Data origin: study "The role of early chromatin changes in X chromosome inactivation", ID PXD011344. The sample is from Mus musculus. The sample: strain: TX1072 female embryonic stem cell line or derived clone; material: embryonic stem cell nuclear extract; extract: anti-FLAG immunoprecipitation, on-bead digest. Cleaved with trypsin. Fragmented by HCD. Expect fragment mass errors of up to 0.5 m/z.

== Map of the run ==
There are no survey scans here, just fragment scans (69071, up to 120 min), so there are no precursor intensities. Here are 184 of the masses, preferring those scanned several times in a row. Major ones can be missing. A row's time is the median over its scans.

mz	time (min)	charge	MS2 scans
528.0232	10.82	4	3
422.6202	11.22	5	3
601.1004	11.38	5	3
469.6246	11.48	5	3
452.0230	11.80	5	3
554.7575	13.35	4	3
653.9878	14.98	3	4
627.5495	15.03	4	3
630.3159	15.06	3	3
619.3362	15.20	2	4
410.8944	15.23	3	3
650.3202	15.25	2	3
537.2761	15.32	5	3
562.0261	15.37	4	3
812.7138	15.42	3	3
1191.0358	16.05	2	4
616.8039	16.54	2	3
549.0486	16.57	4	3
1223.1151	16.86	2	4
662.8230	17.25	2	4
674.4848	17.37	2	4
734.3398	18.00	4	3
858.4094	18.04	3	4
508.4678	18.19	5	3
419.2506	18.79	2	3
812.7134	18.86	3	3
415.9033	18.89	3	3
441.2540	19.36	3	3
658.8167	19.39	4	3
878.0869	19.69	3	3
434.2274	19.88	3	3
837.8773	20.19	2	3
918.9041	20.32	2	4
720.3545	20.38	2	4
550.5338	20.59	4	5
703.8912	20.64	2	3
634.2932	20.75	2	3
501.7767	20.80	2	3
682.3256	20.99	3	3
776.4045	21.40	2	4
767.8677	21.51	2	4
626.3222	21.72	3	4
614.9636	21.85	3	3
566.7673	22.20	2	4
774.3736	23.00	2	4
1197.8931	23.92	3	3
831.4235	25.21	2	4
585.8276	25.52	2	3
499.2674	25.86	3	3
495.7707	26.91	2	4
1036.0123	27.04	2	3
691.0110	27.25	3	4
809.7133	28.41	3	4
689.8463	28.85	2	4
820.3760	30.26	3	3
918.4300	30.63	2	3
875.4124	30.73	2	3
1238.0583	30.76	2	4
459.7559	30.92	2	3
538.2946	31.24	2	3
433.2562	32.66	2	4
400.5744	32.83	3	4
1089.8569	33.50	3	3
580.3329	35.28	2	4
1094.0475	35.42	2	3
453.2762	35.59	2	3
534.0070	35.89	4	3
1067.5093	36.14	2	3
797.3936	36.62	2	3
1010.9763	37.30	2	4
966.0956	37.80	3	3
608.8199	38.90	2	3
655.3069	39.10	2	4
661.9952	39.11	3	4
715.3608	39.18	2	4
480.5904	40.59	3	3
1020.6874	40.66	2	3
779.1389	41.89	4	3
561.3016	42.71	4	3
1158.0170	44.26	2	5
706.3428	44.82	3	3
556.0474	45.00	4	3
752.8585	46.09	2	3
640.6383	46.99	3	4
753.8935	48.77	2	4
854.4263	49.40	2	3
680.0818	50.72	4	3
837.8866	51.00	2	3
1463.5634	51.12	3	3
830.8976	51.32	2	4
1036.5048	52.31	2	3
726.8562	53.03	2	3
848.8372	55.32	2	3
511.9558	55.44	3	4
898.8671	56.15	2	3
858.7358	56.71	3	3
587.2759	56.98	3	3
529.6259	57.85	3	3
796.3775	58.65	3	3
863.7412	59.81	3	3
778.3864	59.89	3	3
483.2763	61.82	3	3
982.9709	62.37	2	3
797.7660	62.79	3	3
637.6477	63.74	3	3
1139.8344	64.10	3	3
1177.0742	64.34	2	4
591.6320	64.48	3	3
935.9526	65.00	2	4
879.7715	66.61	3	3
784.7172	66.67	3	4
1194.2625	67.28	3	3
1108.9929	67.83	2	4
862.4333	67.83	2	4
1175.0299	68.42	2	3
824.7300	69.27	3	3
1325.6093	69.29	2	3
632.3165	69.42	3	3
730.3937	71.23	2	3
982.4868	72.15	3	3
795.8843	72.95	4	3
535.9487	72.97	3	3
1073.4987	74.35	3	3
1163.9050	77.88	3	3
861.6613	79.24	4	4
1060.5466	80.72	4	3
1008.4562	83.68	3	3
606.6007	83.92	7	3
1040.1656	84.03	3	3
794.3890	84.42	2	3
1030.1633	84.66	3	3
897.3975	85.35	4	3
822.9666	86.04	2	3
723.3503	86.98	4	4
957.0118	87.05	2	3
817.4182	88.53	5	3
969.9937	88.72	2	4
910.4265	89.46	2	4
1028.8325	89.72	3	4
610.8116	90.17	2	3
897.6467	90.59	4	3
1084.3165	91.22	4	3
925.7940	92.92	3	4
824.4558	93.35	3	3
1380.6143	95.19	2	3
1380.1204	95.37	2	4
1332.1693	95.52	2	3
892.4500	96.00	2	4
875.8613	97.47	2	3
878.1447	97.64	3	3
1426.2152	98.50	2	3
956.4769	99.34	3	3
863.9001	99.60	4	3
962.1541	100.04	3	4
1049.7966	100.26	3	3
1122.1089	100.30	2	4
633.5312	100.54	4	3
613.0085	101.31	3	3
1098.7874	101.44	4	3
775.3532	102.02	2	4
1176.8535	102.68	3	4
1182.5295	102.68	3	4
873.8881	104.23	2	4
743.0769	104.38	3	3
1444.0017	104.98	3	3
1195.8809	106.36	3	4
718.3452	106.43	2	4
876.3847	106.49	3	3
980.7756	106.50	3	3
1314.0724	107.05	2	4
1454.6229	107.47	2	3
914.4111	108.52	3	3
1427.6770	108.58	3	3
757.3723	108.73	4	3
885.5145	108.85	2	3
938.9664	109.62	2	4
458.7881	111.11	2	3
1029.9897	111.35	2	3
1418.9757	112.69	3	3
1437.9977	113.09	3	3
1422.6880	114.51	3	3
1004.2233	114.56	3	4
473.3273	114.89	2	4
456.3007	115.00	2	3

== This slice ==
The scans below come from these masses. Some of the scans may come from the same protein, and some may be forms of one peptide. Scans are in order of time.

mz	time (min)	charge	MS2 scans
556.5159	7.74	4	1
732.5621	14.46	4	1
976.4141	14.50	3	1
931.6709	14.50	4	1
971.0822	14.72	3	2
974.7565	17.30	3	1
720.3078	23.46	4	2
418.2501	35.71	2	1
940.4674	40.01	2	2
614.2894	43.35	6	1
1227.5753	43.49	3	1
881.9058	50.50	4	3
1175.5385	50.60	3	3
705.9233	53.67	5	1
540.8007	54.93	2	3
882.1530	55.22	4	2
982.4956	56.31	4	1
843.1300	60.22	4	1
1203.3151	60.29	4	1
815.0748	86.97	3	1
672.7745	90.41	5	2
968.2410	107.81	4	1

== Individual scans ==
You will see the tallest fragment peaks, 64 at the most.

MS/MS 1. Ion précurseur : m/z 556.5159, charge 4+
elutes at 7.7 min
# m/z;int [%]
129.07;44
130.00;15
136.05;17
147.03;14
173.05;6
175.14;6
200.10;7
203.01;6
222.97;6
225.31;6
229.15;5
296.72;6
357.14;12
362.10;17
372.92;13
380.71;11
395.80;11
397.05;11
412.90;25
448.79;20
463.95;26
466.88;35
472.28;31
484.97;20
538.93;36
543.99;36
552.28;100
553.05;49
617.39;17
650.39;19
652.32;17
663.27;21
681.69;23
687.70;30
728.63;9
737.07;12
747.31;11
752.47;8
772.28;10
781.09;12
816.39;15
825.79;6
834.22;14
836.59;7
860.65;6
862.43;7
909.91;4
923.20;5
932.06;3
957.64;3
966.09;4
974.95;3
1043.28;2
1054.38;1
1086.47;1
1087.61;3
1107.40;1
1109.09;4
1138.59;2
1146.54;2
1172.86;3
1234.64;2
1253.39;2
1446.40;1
Identified fragments: 129.07 = y1-H2O | 136.05 = immonium Y | 147.03 = y1 | 296.72 = y5 2+ | 362.10 = y3 | 463.95 = y12 3+ | 543.99 = b9 2+ | 552.28 = prec-H2O 4+ | 617.39 = b10 2+ | 650.39 = b17 3+ | 663.27 = y6 | 687.70 = y18 3+ | 747.31 = b6 | 772.28 = b13-NH3 2+ or b13-H2O 2+ | 781.09 = b13 2+ | 816.39 = b14 2+ or b7-H2O | 834.22 = b7 | 860.65 = y15 2+ | 862.43 = y8 | 966.09 = b17-H2O 2+ | 974.95 = b17 2+ | 1086.47 = b9
Candidates, best first:
  YPRSENSHDFKAQATESQK - 99%
Source protein: LIM domain and actin-binding protein 1 (Lima1, Q9ERG0)

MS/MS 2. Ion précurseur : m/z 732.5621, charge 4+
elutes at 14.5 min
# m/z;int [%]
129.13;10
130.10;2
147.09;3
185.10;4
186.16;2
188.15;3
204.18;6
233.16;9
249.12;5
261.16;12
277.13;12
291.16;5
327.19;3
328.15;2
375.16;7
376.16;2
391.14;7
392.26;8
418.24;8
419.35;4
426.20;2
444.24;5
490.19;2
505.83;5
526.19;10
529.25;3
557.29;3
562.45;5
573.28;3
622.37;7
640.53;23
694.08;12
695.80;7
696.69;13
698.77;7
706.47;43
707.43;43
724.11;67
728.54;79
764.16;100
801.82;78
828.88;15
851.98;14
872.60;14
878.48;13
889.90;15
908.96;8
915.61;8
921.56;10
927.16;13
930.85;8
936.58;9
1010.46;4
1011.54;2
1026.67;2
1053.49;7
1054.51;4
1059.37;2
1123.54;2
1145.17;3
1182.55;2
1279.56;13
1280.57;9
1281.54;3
Identified fragments: 129.13 = y1-H2O | 147.09 = y1 | 204.18 = y2 | 233.16 = a2 | 261.16 = b2 | 291.16 = y3 | 375.16 = b3 | 376.16 = b3 13C | 392.26 = y4 | 526.19 = b4 | 622.37 = y6 | 640.53 = y12 2+ | 696.69 = b12 2+ | 706.47 = y19 3+ | 728.54 = prec-H2O 4+ | 764.16 = y21 3+ | 801.82 = y22 3+ | 851.98 = y23 3+ | 889.90 = y24 3+ | 908.96 = b24 3+ | 1053.49 = y10 | 1059.37 = y19 2+ | 1182.55 = y11 | 1279.56 = y12 | 1280.57 = y12 13C
Candidates, best first:
  MENC(+47.98)LGDSRHEAEKPETSENTETSGK - 85%
Source protein: LIM domain and actin-binding protein 1 (Lima1, Q9ERG0)

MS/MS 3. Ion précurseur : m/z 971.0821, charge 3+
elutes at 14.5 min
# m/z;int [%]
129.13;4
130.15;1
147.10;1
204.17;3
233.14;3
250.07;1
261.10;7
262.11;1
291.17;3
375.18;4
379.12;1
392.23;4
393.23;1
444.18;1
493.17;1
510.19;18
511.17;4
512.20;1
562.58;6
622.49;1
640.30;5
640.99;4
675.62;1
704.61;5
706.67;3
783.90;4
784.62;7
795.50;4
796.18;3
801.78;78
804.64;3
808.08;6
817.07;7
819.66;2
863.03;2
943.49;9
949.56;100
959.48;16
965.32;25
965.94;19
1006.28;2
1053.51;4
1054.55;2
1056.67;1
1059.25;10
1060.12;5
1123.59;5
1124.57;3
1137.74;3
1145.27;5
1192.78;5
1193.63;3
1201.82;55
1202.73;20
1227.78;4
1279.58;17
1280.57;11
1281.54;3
Relative to scan 2, this peptide measures about 15.99 Da lighter. The peaks in common include scan 2's y2, y3, y4, y10, y12, y12 2+, y19 2+ and y22 3+. Moved by the same mass: scan 2's b4 to 510.19.
Identified fragments: 129.13 = y1-H2O | 204.17 = y2 | 233.14 = a2 | 261.10 = b2 | 291.17 = y3 | 392.23 = y4 | 393.23 = y4 13C | 510.19 = b4 | 511.17 = b4 13C | 640.30 = y12 2+ | 704.61 = y13 2+ | 801.78 = y22 3+ | 804.64 = y15 2+ | 817.07 = b14 2+ | 965.32 = prec-H2O 3+ | 1053.51 = y10 | 1054.55 = y10 13C | 1059.25 = y19 2+ | 1192.78 = y22-H2O 2+ | 1201.82 = y22 2+ | 1279.58 = y12 | 1280.57 = y12 13C
Candidates, best first:
  MENC(+31.99)LGDSRHEAEKPETSENTETSGK - 90%
Source protein: LIM domain and actin-binding protein 1 (Lima1, Q9ERG0)

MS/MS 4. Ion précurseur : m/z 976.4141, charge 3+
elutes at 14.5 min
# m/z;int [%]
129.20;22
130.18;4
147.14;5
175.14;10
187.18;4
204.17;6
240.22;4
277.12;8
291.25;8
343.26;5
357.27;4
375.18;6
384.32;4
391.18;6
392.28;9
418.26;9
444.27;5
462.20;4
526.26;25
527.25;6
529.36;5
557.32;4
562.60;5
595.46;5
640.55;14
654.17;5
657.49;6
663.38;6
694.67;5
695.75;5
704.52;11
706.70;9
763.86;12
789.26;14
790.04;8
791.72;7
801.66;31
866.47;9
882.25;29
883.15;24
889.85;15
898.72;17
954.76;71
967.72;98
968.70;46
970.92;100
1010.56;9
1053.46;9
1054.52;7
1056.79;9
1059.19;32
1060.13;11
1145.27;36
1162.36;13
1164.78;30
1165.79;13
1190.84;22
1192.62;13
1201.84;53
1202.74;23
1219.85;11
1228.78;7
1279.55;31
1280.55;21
Relative to scan 3, this peptide measures about 16.00 Da heavier. Recurring here: scan 3's y4, y10, y12, y12 2+, y13 2+, y19 2+, y22 2+ and y22 3+. Moved by the same mass: scan 3's b2 to 277.12, b4 to 526.26.
Identified fragments: 129.20 = y1-H2O | 147.14 = y1 | 187.18 = y2-NH3 | 204.17 = y2 | 277.12 = b2 | 291.25 = y3 | 391.18 = b3 | 392.28 = y4 | 526.26 = b4 | 527.25 = b4 13C | 640.55 = y12 2+ | 704.52 = y13 2+ | 706.70 = y19 3+ | 801.66 = y22 3+ | 1053.46 = y10 | 1059.19 = y19 2+ | 1145.27 = y21 2+ | 1192.62 = y22-H2O 2+ | 1201.84 = y22 2+ | 1279.55 = y12 | 1280.55 = y12 13C
Candidates, best first:
  M(+15.99)ENC(+31.99)LGDSRHEAEKPETSENTETSGK - 90%
Source protein: LIM domain and actin-binding protein 1 (Lima1, Q9ERG0)

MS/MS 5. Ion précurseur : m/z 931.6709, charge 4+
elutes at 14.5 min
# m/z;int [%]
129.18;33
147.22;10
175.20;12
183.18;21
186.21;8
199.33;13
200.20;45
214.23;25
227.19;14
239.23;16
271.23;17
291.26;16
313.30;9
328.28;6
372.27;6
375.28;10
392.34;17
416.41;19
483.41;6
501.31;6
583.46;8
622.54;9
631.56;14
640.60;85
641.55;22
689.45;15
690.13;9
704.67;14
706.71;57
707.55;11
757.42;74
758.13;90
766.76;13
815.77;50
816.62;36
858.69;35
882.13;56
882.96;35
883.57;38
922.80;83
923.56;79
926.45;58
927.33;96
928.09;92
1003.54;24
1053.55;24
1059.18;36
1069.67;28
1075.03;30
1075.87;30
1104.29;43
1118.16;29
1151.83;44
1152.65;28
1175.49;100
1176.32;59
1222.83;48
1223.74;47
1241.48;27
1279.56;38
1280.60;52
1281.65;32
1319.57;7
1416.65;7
Identified fragments: 129.18 = y1-H2O | 147.22 = y1 | 183.18 = b2-NH3 | 186.21 = y2-H2O | 200.20 = b2 | 271.23 = b3 | 291.26 = y3 | 372.27 = b4 | 375.28 = y4-NH3 | 392.34 = y4 | 483.41 = b5-H2O | 501.31 = b5 | 622.54 = y6 | 640.60 = y12 2+ | 704.67 = y13 2+ | 706.71 = y19 3+ | 815.77 = b22 3+ | 1003.54 = y27 3+ | 1053.55 = y10 | 1059.18 = y19 2+ | 1075.03 = y29 3+ | 1104.29 = b10 | 1118.16 = y30 3+ | 1151.83 = y31 3+ | 1175.49 = y32 3+ | 1222.83 = b22 2+ | 1279.56 = y12 | 1416.65 = b13-H2O
Candidates, best first:
  AQATESQKMENCLGDSRHEAEKPETSENTETSGK with an M+1 precursor - 90%
Source protein: LIM domain and actin-binding protein 1 (Lima1, Q9ERG0)

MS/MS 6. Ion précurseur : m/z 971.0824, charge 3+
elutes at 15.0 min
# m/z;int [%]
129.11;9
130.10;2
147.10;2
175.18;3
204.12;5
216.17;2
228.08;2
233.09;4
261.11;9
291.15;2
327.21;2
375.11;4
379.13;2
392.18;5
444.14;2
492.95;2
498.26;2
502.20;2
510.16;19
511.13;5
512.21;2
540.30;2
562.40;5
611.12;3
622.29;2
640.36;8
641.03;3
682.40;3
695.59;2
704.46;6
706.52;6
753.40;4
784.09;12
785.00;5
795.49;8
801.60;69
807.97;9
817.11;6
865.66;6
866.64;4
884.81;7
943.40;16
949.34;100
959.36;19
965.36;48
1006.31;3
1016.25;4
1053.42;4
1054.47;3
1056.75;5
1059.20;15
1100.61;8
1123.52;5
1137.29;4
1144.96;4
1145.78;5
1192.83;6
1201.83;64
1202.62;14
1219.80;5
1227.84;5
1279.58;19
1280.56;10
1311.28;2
Same precursor as scan 3. The peaks in common include scan 3's y4, y10, y12, y12 2+, y13 2+, y19 2+, y22 2+ and y22 3+.
Identified fragments: 129.11 = y1-H2O | 147.10 = y1 | 204.12 = y2 | 233.09 = a2 | 261.11 = b2 | 291.15 = y3 | 375.11 = b3 | 392.18 = y4 | 510.16 = b4 | 511.13 = b4 13C | 622.29 = y6 | 640.36 = y12 2+ | 704.46 = y13 2+ | 801.60 = y22 3+ | 807.97 = b14-H2O 2+ | 817.11 = b14 2+ | 965.36 = prec-H2O 3+ | 1053.42 = y10 | 1054.47 = y10 13C | 1059.20 = y19 2+ | 1201.83 = y22 2+ | 1279.58 = y12 | 1280.56 = y12 13C | 1311.28 = b23 2+
Candidates, best first:
  MENC(+31.99)LGDSRHEAEKPETSENTETSGK - 90%
Source protein: LIM domain and actin-binding protein 1 (Lima1, Q9ERG0)

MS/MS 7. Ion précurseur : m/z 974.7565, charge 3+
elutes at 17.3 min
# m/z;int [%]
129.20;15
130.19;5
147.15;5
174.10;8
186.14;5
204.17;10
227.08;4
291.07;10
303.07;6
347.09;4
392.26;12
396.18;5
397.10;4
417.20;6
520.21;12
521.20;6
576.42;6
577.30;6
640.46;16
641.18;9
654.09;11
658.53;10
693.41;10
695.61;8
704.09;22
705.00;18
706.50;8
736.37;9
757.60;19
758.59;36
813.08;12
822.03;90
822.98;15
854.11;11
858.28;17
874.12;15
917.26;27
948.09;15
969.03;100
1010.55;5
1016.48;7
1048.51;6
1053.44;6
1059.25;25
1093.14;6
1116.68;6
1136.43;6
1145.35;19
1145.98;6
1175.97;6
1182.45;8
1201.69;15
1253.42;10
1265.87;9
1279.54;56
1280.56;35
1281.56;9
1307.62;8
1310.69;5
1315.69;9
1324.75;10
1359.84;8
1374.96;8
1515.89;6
Relative to scan 2, this peptide measures about 4.97 Da lighter. Shared peaks include that scan's y3, y4, y10, y11, y12, y12 2+, y19 2+ and y19 3+.
Identified fragments: 129.20 = y1-H2O | 186.14 = y2-H2O | 204.17 = y2 | 291.07 = y3 | 392.26 = y4 | 640.46 = y12 2+ | 658.53 = b11 2+ | 695.61 = y13-H2O 2+ | 704.09 = y13 2+ | 706.50 = y19 3+ | 736.37 = y7 | 758.59 = b13 2+ | 822.03 = b14 2+ | 874.12 = y24 3+ | 969.03 = prec-H2O 3+ | 1053.44 = y10 | 1059.25 = y19 2+ | 1116.68 = y20 2+ | 1145.35 = y21 2+ | 1182.45 = y11 | 1201.69 = b21 2+ or y22 2+ | 1253.42 = y23 2+ | 1265.87 = b22 2+ | 1279.54 = y12 | 1280.56 = y12 13C | 1307.62 = b23-H2O 2+ | 1315.69 = b11 | 1374.96 = y25 2+
Candidates, best first:
  (+43.01)-MENCLGDSRHEAEKPETSENTETSGK - 70%
Source protein: LIM domain and actin-binding protein 1 (Lima1, Q9ERG0), if the peptide is right

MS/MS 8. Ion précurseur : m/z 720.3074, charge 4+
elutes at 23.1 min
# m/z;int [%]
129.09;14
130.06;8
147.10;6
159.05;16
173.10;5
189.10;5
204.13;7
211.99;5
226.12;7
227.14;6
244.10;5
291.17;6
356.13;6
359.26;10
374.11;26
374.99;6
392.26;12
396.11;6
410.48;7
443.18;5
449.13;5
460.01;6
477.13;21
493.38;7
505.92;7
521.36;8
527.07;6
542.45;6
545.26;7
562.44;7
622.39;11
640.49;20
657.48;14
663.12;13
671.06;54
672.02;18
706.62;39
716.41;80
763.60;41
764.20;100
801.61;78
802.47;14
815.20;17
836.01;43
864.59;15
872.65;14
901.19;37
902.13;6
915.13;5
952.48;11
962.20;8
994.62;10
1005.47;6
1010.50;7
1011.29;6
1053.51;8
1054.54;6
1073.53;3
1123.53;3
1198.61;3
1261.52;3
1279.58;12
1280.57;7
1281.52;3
Relative to scan 4, the neutral mass is about 49.02 Da lighter. The peaks in common include scan 4's y2, y3, y4, y10, y12, y12 2+, y19 3+ and y22 3+. Shifted by that mass: scan 4's b4 to 477.13.
Identified fragments: 129.09 = y1-H2O | 147.10 = y1 | 204.13 = y2 | 291.17 = y3 | 356.13 = b3-H2O | 374.11 = b3 | 374.99 = b3 13C | 392.26 = y4 | 449.13 = a4 | 460.01 = b4-NH3 | 477.13 = b4 | 521.36 = y5 | 622.39 = y6 | 640.49 = y12 2+ | 706.62 = y19 3+ | 801.61 = y22 3+ | 836.01 = y23 3+ | 952.48 = y9 | 1005.47 = b9 | 1053.51 = y10 | 1054.54 = y10 13C | 1261.52 = y12-H2O | 1279.58 = y12 | 1280.57 = y12 13C
Candidates, best first:
  M(+15.99)EN(-17.03)CLGDSRHEAEKPETSENTETSGK - 75%
Source protein: LIM domain and actin-binding protein 1 (Lima1, Q9ERG0), if the peptide is right

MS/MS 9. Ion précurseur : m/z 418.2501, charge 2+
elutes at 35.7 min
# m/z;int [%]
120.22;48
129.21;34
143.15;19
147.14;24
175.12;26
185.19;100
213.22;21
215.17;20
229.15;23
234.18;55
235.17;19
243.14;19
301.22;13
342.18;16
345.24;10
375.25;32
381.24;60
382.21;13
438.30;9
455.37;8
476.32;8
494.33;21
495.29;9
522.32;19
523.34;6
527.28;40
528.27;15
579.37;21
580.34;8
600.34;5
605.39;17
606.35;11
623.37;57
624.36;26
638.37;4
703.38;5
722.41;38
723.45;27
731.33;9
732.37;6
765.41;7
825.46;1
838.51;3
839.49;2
Identified fragments: 120.22 = immonium F | 129.21 = y1-H2O | 147.14 = y1 | 185.19 = a2 | 213.22 = b2 | 234.18 = y2 | 342.18 = b3 | 381.24 = y3 | 382.21 = y3 13C | 455.37 = b4 | 476.32 = y4-H2O | 494.33 = y4 | 495.29 = y4 13C | 605.39 = y5-H2O | 623.37 = y5 | 624.36 = y5 13C | 722.41 = y6
Candidates, best first:
  IVEIFSK - 99%
Source protein: LIM domain and actin-binding protein 1 (Lima1, Q9ERG0)

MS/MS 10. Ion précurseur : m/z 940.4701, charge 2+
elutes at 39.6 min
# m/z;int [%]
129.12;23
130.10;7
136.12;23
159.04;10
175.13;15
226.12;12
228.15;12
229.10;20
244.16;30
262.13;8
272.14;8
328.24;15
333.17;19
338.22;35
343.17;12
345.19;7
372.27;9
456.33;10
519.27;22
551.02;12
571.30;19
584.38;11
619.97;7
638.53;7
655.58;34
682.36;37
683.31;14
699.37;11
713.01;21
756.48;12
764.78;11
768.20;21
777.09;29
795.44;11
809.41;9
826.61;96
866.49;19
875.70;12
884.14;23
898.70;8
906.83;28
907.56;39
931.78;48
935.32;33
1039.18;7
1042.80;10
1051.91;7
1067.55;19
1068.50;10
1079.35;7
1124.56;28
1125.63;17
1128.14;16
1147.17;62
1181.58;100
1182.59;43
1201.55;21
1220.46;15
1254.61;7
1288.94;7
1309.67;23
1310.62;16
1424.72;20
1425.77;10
Identified fragments: 136.12 = immonium Y | 159.04 = immonium W | 175.13 = y1 | 229.10 = b2 | 244.16 = y2-H2O | 262.13 = y2 | 328.24 = b3 | 333.17 = y3 | 456.33 = b4 | 519.27 = y4 | 571.30 = b5 | 655.58 = y12 2+ | 682.36 = y5 | 683.31 = y5 13C | 699.37 = b6 | 713.01 = y13 2+ | 756.48 = b7 | 777.09 = y14 2+ | 795.44 = y6 | 826.61 = y15 2+ | 866.49 = y7 | 884.14 = y16 2+ | 931.78 = prec-H2O 2+ | 1067.55 = y9 | 1124.56 = y10 | 1125.63 = y10 13C | 1181.58 = y11 | 1182.59 = y11 13C | 1309.67 = y12 | 1310.62 = y12 13C | 1424.72 = y13 | 1425.77 = y13 13C
Candidates, best first:
  IDVQDKGGSNAIYWASR - 99%
Source protein: Death-associated protein kinase 1 (Dapk1, Q80YE7)

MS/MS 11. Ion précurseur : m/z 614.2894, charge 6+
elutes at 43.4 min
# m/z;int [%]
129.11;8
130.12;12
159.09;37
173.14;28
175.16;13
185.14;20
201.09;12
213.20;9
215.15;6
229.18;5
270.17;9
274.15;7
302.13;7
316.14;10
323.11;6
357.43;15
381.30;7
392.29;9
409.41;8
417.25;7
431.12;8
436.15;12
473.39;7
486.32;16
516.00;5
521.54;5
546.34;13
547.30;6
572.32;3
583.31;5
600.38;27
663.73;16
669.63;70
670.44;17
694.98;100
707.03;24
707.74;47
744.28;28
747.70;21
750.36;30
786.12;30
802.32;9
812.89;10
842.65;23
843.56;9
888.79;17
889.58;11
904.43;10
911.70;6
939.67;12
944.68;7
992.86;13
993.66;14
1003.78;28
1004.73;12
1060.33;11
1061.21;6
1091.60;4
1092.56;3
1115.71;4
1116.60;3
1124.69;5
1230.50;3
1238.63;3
Identified fragments: 129.11 = a1 | 159.09 = immonium W | 175.16 = y1 | 270.17 = b2 | 357.43 = b3 | 381.30 = y6 2+ | 409.41 = b7 2+ | 486.32 = b4 | 546.34 = y9 2+ | 572.32 = a5 | 583.31 = b5-NH3 | 600.38 = b5 | 669.63 = y19 3+ | 750.36 = y21 3+ | 786.12 = y14 2+ | 842.65 = y15 2+ | 904.43 = b8 | 939.67 = y17 2+ | 1003.78 = y19 2+ | 1060.33 = y20 2+ | 1091.60 = y9 | 1092.56 = y9 13C | 1124.69 = y21 2+ | 1230.50 = b11-NH3 | 1238.63 = y10
Candidates, best first:
  RLSENNCSLDDWEIGAGHLSSSAFNSEKNESKR - 99%
Source protein: LIM domain and actin-binding protein 1 (Lima1, Q9ERG0)

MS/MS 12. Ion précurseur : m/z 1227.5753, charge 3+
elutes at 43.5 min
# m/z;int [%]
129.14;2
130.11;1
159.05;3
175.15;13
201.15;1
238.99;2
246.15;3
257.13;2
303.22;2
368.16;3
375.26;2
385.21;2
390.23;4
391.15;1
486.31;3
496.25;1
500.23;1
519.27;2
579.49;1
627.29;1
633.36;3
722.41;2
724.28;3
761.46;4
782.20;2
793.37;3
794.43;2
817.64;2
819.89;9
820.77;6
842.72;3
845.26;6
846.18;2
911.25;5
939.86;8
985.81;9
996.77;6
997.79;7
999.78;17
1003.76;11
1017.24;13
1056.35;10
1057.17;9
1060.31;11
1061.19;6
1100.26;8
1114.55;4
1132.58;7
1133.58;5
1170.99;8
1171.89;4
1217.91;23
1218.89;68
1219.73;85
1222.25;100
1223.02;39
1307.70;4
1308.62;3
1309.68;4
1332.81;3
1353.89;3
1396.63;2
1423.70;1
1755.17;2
The same neutral mass as scan 11, at another charge and at about the same time. The peaks in common include that scan's b4, y1, y15 2+, y17 2+, y19 2+ and y20 2+.
Identified fragments: 159.05 = immonium W | 175.15 = y1 | 303.22 = y2 | 390.23 = y3 | 391.15 = y3 13C | 486.31 = b4 | 519.27 = y4 | 633.36 = y5 | 761.46 = y6 | 782.20 = b13 2+ | 842.72 = y15 2+ | 911.25 = y16 2+ | 939.86 = y17 2+ | 999.78 = b18 2+ | 1003.76 = y19 2+ | 1017.24 = b28 3+ or b9 | 1056.35 = b19 2+ | 1060.31 = y20 2+ | 1114.55 = b10-H2O | 1132.58 = b10 | 1133.58 = b10 13C | 1217.91 = y22 2+ | 1222.25 = b23 2+ | 1309.68 = y11 | 1332.81 = y24 2+ | 1396.63 = y12
Candidates, best first:
  RLSENNCSLDDWEIGAGHLSSSAFNSEKNESKR - 99%
Source protein: LIM domain and actin-binding protein 1 (Lima1, Q9ERG0)

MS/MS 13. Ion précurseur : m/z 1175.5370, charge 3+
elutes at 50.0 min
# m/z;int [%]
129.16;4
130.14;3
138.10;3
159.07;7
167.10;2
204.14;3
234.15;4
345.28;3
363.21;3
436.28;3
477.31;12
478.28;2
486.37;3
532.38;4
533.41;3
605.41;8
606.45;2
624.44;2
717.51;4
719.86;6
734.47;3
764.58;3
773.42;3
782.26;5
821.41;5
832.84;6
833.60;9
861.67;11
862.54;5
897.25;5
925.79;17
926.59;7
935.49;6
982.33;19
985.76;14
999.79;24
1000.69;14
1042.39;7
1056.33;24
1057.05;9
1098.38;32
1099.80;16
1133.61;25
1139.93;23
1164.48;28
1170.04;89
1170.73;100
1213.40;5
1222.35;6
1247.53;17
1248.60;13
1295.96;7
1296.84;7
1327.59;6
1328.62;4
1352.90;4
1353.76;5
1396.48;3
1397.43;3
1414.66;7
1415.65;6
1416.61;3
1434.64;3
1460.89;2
Relative to scan 11, this peptide measures about 156.10 Da lighter. The peaks in common include scan 11's b4. Moved by the same mass, divided by the ion's charge: scan 11's y9 to 935.49 (y8 here), y15 2+ to 764.58 (y14 2+ here), y17 2+ to 861.67 (y16 2+ here), y19 2+ to 925.79 (y18 2+ here), y20 2+ to 982.33 (y19 2+ here).
Identified fragments: 159.07 = immonium W | 234.15 = y2 | 345.28 = y3-H2O | 363.21 = y3 | 477.31 = y4 | 478.28 = y4 13C | 486.37 = b4 | 605.41 = y5 | 606.45 = y5 13C | 624.44 = b11 2+ | 734.47 = y6 | 764.58 = y14 2+ | 821.41 = y7 | 861.67 = y16 2+ | 897.25 = y17 2+ | 925.79 = y18 2+ | 935.49 = y8 | 982.33 = y19 2+ | 999.79 = b18 2+ | 1056.33 = b19 2+ | 1057.05 = y29 3+ | 1099.80 = b20 2+ | 1139.93 = y21 2+ | 1222.35 = b23 2+ | 1247.53 = b11 | 1248.60 = b11 13C | 1295.96 = b24 2+ | 1327.59 = y12 | 1328.62 = y12 13C | 1352.90 = b25 2+ | 1414.66 = y13
Candidates, best first:
  RLSENNCSLDDWEIGAGHLSSSAFNSEKNESK - 99%
Source protein: LIM domain and actin-binding protein 1 (Lima1, Q9ERG0)

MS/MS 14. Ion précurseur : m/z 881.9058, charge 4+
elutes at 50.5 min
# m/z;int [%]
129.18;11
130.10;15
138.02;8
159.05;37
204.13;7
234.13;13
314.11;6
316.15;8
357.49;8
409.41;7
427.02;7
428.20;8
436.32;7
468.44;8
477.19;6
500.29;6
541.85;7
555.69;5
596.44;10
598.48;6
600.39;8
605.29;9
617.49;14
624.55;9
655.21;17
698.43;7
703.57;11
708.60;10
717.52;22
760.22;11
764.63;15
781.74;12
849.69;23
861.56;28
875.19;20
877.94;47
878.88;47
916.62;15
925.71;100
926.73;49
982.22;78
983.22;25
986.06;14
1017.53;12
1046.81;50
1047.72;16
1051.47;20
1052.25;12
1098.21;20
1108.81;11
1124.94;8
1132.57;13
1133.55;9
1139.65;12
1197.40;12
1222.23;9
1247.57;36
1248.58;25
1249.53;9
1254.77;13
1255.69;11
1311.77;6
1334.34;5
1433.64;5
The same neutral mass as scan 13, in a different charge state. The peaks in common include scan 13's y2, y4, y5, y14 2+, y16 2+, y18 2+, y19 2+ and y21 2+.
Identified fragments: 129.18 = a1 or y1-H2O | 130.10 = y1-NH3 | 159.05 = immonium W | 234.13 = y2 | 409.41 = b7 2+ | 477.19 = y4 | 541.85 = y9 2+ | 598.48 = y17 3+ | 600.39 = b5 | 605.29 = y5 | 617.49 = y18 3+ | 624.55 = b11 2+ | 655.21 = y19 3+ | 717.52 = b12 2+ | 760.22 = y21 3+ | 764.63 = y14 2+ | 781.74 = b13 2+ | 861.56 = y16 2+ | 916.62 = y18-H2O 2+ | 925.71 = y18 2+ | 982.22 = y19 2+ | 1017.53 = b9 | 1046.81 = y20 2+ | 1098.21 = b30 3+ | 1132.57 = b10 | 1133.55 = b10 13C | 1139.65 = y21 2+ | 1197.40 = y22 2+ | 1222.23 = b23 2+ | 1247.57 = b11 | 1248.58 = b11 13C | 1254.77 = y23 2+ | 1433.64 = b12
Candidates, best first:
  RLSENNCSLDDWEIGAGHLSSSAFNSEKNESK - 99%
Source protein: LIM domain and actin-binding protein 1 (Lima1, Q9ERG0)

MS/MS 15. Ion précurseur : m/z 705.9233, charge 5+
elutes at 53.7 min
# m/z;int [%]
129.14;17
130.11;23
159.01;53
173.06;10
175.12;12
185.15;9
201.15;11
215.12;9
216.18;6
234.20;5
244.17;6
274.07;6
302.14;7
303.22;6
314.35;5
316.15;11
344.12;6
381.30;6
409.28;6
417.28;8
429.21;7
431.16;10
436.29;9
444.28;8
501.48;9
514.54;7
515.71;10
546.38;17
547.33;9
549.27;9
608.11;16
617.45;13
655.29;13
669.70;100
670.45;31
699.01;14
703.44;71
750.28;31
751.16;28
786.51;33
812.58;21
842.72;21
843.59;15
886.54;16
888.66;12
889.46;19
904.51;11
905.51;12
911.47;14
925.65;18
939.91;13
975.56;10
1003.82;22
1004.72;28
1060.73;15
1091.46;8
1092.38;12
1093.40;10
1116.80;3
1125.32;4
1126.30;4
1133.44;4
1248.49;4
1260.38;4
Identified fragments: 159.01 = immonium W | 173.06 = a2 | 175.12 = y1 | 201.15 = b2 | 302.14 = a3 | 444.28 = b4 | 608.11 = y16 3+ | 669.70 = y19 3+ | 750.28 = y21 3+ | 786.51 = y14 2+ | 812.58 = y22 3+ | 889.46 = y24 3+ | 911.47 = y16 2+ | 939.91 = y17 2+ | 975.56 = y18 2+ | 1060.73 = y20 2+ | 1091.46 = b10 | 1092.38 = y9 | 1093.40 = y9 13C | 1125.32 = y21 2+ | 1260.38 = b11-NH3
Candidates, best first:
  LSENNCSLDDWEIGAGHLSSSAFNSEKN(+0.98)ESKR - 35%
  LSENNCSLDDWEIGAGHLSSSAFN(+0.98)SEKNESKR - 35%
Source protein: LIM domain and actin-binding protein 1 (Lima1, Q9ERG0), if the peptide is right

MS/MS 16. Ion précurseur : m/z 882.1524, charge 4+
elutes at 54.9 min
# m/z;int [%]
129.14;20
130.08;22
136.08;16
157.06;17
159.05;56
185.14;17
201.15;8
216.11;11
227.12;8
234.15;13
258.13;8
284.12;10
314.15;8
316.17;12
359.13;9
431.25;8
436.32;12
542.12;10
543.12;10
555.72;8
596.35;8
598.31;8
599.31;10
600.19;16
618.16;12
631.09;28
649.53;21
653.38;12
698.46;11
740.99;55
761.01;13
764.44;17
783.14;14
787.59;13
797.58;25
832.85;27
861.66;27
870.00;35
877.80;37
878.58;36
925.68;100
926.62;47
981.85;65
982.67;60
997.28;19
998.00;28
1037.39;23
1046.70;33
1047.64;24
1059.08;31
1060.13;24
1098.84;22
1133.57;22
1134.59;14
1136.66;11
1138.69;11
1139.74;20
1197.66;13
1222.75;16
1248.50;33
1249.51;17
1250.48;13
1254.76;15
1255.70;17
Against scan 14, this peptide measures about 0.99 Da heavier. Recurring here: that scan's y14 2+, y16 2+, y17 3+, y18 2+, y19 2+, y20 2+, y21 2+ and y23 2+.
Identified fragments: 129.14 = a1 or y1-H2O | 130.08 = y1-NH3 | 159.05 = immonium W | 216.11 = y2-H2O | 234.15 = y2 | 598.31 = y17 3+ | 600.19 = b5 | 764.44 = y14 2+ | 832.85 = y15 2+ | 861.66 = y16 2+ | 877.80 = prec-H2O 4+ | 925.68 = y18 2+ | 981.85 = y19 2+ | 1046.70 = y20 2+ | 1133.57 = b10 | 1134.59 = b10 13C | 1139.74 = y21 2+ | 1222.75 = b23 2+ | 1248.50 = b11 | 1249.51 = b11 13C | 1254.76 = y23 2+
Candidates, best first:
  RLSENN(+0.98)CSLDDWEIGAGHLSSSAFNSEKNESK - 55%
  RLSEN(+0.98)NCSLDDWEIGAGHLSSSAFNSEKNESK - 15%
  R(+0.98)LSENNCSLDDWEIGAGHLSSSAFNSEKNESK - 15%
Source protein: LIM domain and actin-binding protein 1 (Lima1, Q9ERG0)

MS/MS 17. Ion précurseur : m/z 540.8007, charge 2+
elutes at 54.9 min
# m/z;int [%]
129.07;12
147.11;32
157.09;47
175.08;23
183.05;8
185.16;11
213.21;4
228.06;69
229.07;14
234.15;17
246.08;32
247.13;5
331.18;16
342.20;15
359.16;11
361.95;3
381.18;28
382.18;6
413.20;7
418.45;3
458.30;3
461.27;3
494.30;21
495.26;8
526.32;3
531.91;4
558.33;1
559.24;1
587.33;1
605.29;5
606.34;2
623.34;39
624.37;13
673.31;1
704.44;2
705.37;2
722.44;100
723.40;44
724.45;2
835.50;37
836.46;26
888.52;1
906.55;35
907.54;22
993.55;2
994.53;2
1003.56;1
Compared with scan 9, this peptide measures about 245.10 Da heavier. Shared peaks include scan 9's y2, y3, y4, y5 and y6. Moved by the same mass: scan 9's b2 to 458.30 (b5 here), b3 to 587.33 (b6 here).
Identified fragments: 129.07 = y1-H2O | 147.11 = y1 or a2 | 157.09 = b2-H2O | 175.08 = b2 | 228.06 = b3-H2O | 234.15 = y2 | 246.08 = b3 | 331.18 = a4 | 342.20 = b4-NH3 | 359.16 = b4 | 361.95 = y6 2+ | 381.18 = y3 | 382.18 = y3 13C | 418.45 = y7 2+ | 458.30 = b5 | 494.30 = y4 | 495.26 = y4 13C | 531.91 = prec-H2O 2+ | 587.33 = b6 | 605.29 = y5-H2O | 623.34 = y5 | 624.37 = y5 13C | 704.44 = y6-H2O | 722.44 = y6 | 723.40 = y6 13C | 835.50 = y7 | 888.52 = y8-H2O | 906.55 = y8 | 907.54 = y8 13C | 993.55 = y9
Candidates, best first:
  SSAIVEIFSK - 99%
Source protein: LIM domain and actin-binding protein 1 (Lima1, Q9ERG0)

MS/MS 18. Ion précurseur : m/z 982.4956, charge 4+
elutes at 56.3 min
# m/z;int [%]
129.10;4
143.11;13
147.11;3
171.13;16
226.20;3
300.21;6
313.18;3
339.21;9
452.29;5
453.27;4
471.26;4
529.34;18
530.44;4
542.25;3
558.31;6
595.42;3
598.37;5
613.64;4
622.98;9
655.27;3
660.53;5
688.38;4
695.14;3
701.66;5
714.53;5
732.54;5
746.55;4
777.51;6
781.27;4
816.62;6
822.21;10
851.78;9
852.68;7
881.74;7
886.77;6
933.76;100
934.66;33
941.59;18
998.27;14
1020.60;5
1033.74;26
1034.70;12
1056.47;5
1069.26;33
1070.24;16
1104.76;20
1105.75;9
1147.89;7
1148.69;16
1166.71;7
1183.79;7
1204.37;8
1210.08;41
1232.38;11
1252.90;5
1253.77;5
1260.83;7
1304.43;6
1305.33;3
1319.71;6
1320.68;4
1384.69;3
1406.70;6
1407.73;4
Identified fragments: 129.10 = y1-H2O | 143.11 = a2 | 147.11 = y1 | 171.13 = b2 | 300.21 = b3 | 471.26 = y9 2+ | 529.34 = y5 | 530.44 = y5 13C | 595.42 = b6-H2O | 660.53 = b13 2+ | 732.54 = b15 2+ | 816.62 = b17 2+ | 822.21 = y25 3+ or b8-H2O | 933.76 = y18 2+ | 941.59 = y9 | 998.27 = y19 2+ | 1033.74 = y20 2+ | 1056.47 = y10 | 1069.26 = y21 2+ | 1104.76 = y22 2+ | 1183.79 = y24 2+ | 1210.08 = y37 3+ | 1232.38 = y25 2+ | 1304.43 = y27 2+ | 1319.71 = b13 | 1320.68 = b13 13C | 1406.70 = b14 | 1407.73 = b14 13C
Candidates, best first:
  AVEPSEVQHVTAASGPASAAAEPPSTGKEIDPDSIPTAIK with an M+1 precursor - 80%
  AVEPSEVQ(+0.98)HVTAASGPASAAAEPPSTGKEIDPDSIPTAIK - 5%
Source protein: Serine/Arginine-related protein 53 (Rsrc1, Q9DBU6)

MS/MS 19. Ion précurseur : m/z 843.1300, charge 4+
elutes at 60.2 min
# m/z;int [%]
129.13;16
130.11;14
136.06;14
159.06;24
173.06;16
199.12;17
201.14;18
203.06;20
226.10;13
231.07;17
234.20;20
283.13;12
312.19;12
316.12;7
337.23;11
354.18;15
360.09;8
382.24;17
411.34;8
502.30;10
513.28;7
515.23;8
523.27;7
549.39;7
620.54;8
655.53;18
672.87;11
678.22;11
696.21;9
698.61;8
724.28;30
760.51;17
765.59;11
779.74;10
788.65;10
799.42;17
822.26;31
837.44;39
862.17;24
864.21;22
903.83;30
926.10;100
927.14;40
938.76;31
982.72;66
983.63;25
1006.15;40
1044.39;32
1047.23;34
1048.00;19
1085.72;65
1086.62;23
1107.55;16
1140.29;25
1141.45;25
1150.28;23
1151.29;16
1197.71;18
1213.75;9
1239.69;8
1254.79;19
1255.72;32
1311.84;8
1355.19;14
Against scan 13, this peptide measures about 155.10 Da lighter. The peaks in common include scan 13's y2, y16 2+, y18 2+, y19 2+ and y21 2+.
Identified fragments: 129.13 = y1-H2O | 159.06 = immonium W | 173.06 = a2 | 201.14 = b2 | 234.20 = y2 | 312.19 = b3-H2O | 655.53 = y19 3+ | 698.61 = y20 3+ | 760.51 = y21 3+ or b13 2+ | 822.26 = y7 | 837.44 = y23 3+ | 862.17 = y16 2+ | 903.83 = y25 3+ | 926.10 = y18 2+ | 982.72 = y19 2+ | 1047.23 = y20 2+ | 1140.29 = y21 2+ | 1197.71 = y22 2+ | 1311.84 = y24 2+ | 1355.19 = y25 2+
Candidates, best first:
  LSENNCSLDDWEIGAGHLSSSAFNSEKN(+0.98)ESK - 65%
  LSENNCSLDDWEIGAGHLSSSAFN(+0.98)SEKNESK - 15%
Source protein: LIM domain and actin-binding protein 1 (Lima1, Q9ERG0), if the peptide is right

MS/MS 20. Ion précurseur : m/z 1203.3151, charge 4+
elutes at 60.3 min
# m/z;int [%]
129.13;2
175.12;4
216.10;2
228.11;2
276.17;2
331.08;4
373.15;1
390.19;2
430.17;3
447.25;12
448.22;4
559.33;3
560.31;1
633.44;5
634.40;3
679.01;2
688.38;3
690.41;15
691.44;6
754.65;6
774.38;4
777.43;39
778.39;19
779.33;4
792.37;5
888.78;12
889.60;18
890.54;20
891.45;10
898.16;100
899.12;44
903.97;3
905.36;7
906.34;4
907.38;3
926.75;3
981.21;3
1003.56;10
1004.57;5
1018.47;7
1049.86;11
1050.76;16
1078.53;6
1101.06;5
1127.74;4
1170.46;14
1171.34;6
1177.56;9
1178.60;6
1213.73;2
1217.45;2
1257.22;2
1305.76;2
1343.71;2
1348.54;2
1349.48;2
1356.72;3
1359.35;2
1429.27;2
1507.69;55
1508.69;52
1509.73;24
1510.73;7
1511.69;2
Identified fragments: none
Candidates, best first: unassigned

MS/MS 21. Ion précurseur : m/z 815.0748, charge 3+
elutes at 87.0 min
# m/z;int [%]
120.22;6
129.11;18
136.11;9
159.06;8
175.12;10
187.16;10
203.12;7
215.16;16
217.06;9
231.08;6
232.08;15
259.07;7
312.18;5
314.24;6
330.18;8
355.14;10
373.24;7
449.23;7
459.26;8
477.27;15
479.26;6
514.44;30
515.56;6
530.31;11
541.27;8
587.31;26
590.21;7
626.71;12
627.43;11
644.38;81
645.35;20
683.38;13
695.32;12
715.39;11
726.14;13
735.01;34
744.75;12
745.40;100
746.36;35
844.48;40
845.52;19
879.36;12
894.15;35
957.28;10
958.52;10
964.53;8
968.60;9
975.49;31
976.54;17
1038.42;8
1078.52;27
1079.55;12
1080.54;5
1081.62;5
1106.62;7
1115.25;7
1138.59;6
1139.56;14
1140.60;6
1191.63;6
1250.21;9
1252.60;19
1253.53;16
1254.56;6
Identified fragments: 120.22 = immonium F | 175.12 = y1 | 187.16 = a2 | 215.16 = b2 | 232.08 = y2 | 312.18 = b3-H2O | 330.18 = b3 | 373.24 = y8 2+ | 449.23 = a4 | 477.27 = b4 | 530.31 = y5 | 541.27 = b9 2+ | 587.31 = y6 | 590.21 = b5 | 626.71 = b11 2+ | 644.38 = y7 | 645.35 = y7 13C | 683.38 = b12 2+ | 735.01 = b13 2+ | 745.40 = y8 | 746.36 = y8 13C | 844.48 = y9 | 845.52 = y9 13C | 957.28 = b18 2+ | 975.49 = y10 | 976.54 = y10 13C | 1078.52 = y11 | 1079.55 = y11 13C | 1115.25 = y21 2+ | 1138.59 = b10 | 1191.63 = y12 | 1252.60 = b11 | 1253.53 = b11 13C
Candidates, best first:
  ITDFIKFDTGNLCMVTGGANLGR - 99%
Source protein: Small ribosomal subunit protein eS4 (Rps4x, P62702)

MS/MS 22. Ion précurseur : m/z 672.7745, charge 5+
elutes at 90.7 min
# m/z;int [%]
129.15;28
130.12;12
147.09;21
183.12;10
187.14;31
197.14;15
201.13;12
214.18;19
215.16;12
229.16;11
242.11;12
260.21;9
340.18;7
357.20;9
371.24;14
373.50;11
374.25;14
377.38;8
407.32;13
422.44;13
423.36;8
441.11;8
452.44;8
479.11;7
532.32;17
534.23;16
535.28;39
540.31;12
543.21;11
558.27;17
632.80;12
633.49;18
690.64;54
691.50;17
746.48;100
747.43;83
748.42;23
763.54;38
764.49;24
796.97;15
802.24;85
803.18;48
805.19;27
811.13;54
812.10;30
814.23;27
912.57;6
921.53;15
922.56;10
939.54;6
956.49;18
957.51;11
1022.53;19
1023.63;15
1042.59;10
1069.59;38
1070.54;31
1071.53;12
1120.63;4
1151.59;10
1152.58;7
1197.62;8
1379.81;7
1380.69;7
Identified fragments: 129.15 = y1-H2O | 147.09 = y1 | 187.14 = a2 | 197.14 = b2-H2O | 242.11 = y2-H2O | 260.21 = y2 | 371.24 = b3 | 407.32 = y3 | 422.44 = b7 2+ | 479.11 = b8 2+ | 534.23 = b4 | 535.28 = b9 2+ | 543.21 = b14 3+ | 632.80 = y11 2+ | 690.64 = y12 2+ | 746.48 = b6 | 763.54 = b13 2+ | 802.24 = y21 3+ | 811.13 = y14 2+ | 921.53 = y8 | 922.56 = y8 13C | 939.54 = b8-NH3 | 956.49 = b8 | 957.51 = b8 13C | 1022.53 = y9 | 1023.63 = y9 13C | 1069.59 = b9 | 1070.54 = b9 13C | 1151.59 = y10 | 1152.58 = y10 13C | 1197.62 = b10 | 1379.81 = y12 | 1380.69 = y12 13C
Candidates, best first:
  TIRYPDPLIKVNDTIQIDLETGKITDFIK - 99%
Source protein: Small ribosomal subunit protein eS4 (Rps4x, P62702)

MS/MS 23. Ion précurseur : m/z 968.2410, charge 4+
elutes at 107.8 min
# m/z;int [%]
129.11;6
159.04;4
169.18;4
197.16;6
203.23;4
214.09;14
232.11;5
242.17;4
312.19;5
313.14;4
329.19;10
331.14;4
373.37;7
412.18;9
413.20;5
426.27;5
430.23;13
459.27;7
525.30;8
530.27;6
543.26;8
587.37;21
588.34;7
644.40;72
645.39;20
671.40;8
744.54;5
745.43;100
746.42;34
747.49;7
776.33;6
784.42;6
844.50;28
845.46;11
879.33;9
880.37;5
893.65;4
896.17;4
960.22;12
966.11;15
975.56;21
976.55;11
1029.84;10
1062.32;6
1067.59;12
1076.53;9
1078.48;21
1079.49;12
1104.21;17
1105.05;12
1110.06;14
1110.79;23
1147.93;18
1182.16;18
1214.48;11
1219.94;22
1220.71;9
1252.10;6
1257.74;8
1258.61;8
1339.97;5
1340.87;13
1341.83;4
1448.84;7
Relative to scan 21, the neutral mass is about 1426.73 Da heavier. Shared peaks include that scan's y5, y6, y7, y8, y8 2+, y9, y10 and y11.
Identified fragments: 197.16 = b2-NH3 | 214.09 = b2 | 232.11 = y2 | 312.19 = b3-NH3 | 329.19 = b3 | 373.37 = y8 2+ | 412.18 = b4-H2O | 430.23 = b4 | 459.27 = y4 | 525.30 = b5-H2O | 530.27 = y5 | 543.26 = b5 | 587.37 = y6 | 588.34 = y6 13C | 644.40 = y7 | 645.39 = y7 13C | 671.40 = b6 | 745.43 = y8 | 746.42 = y8 13C | 784.42 = b7 | 844.50 = y9 | 845.46 = y9 13C | 879.33 = b16 2+ | 966.11 = b26 3+ | 975.56 = y10 | 976.55 = y10 13C | 1029.84 = y29 3+ | 1067.59 = y30 3+ | 1076.53 = b29 3+ | 1078.48 = y11 | 1079.49 = y11 13C | 1110.06 = y31 3+ | 1147.93 = y32 3+ | 1219.94 = y34 3+ | 1257.74 = y35 3+
Candidates, best first:
  VNDTIQIDLETGKITDFIKFDTGNLCMVTGGANLGR - 99%
Source protein: Small ribosomal subunit protein eS4 (Rps4x, P62702)

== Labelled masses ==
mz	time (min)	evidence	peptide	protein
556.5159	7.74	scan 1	YPRSENSHDFKAQATESQK	Lima1
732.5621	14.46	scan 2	MENC(+47.98)LGDSRHEAEKPETSENTETSGK	Lima1
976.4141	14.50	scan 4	M(+15.99)ENC(+31.99)LGDSRHEAEKPETSENTETSGK	Lima1
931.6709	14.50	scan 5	AQATESQKMENCLGDSRHEAEKPETSENTETSGK with an M+1 precursor	Lima1
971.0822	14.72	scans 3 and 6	MENC(+31.99)LGDSRHEAEKPETSENTETSGK	Lima1
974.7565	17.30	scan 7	(+43.01)-MENCLGDSRHEAEKPETSENTETSGK (uncertain)	Lima1, if the peptide is right
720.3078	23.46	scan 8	M(+15.99)EN(-17.03)CLGDSRHEAEKPETSENTETSGK (uncertain)	Lima1, if the peptide is right
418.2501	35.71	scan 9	IVEIFSK	Lima1
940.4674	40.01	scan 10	IDVQDKGGSNAIYWASR	Dapk1
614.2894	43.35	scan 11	RLSENNCSLDDWEIGAGHLSSSAFNSEKNESKR	Lima1
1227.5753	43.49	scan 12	RLSENNCSLDDWEIGAGHLSSSAFNSEKNESKR	Lima1
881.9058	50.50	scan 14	RLSENNCSLDDWEIGAGHLSSSAFNSEKNESK	Lima1
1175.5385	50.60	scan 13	RLSENNCSLDDWEIGAGHLSSSAFNSEKNESK	Lima1
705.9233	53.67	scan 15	LSENNCSLDDWEIGAGHLSSSAFNSEKN(+0.98)ESKR (only a guess)	Lima1, if the peptide is right
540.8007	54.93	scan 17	SSAIVEIFSK	Lima1
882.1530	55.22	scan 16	RLSENN(+0.98)CSLDDWEIGAGHLSSSAFNSEKNESK (site uncertain)	Lima1
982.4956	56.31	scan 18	AVEPSEVQHVTAASGPASAAAEPPSTGKEIDPDSIPTAIK with an M+1 precursor (uncertain)	Rsrc1
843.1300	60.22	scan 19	LSENNCSLDDWEIGAGHLSSSAFNSEKN(+0.98)ESK (uncertain)	Lima1, if the peptide is right
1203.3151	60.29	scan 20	unassigned	-
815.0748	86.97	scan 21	ITDFIKFDTGNLCMVTGGANLGR	Rps4x
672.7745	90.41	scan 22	TIRYPDPLIKVNDTIQIDLETGKITDFIK	Rps4x
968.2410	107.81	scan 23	VNDTIQIDLETGKITDFIKFDTGNLCMVTGGANLGR	Rps4x

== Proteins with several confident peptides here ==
- Scans 1, 2, 3, 4, 5, 6, 9, 11, 12, 13, 14, 16 and 17: 7 peptides of LIM domain and actin-binding protein 1 (Lima1, Q9ERG0). These scans cover residues 31-40, 142-186 and 223-255 of its 753 residues. Scans 7, 8, 15 and 19 may belong here too.
- Scans 21, 22 and 23: 3 peptides of Small ribosomal subunit protein eS4 (Rps4x, P62702). These scans cover residues 146-191 of its 263 residues.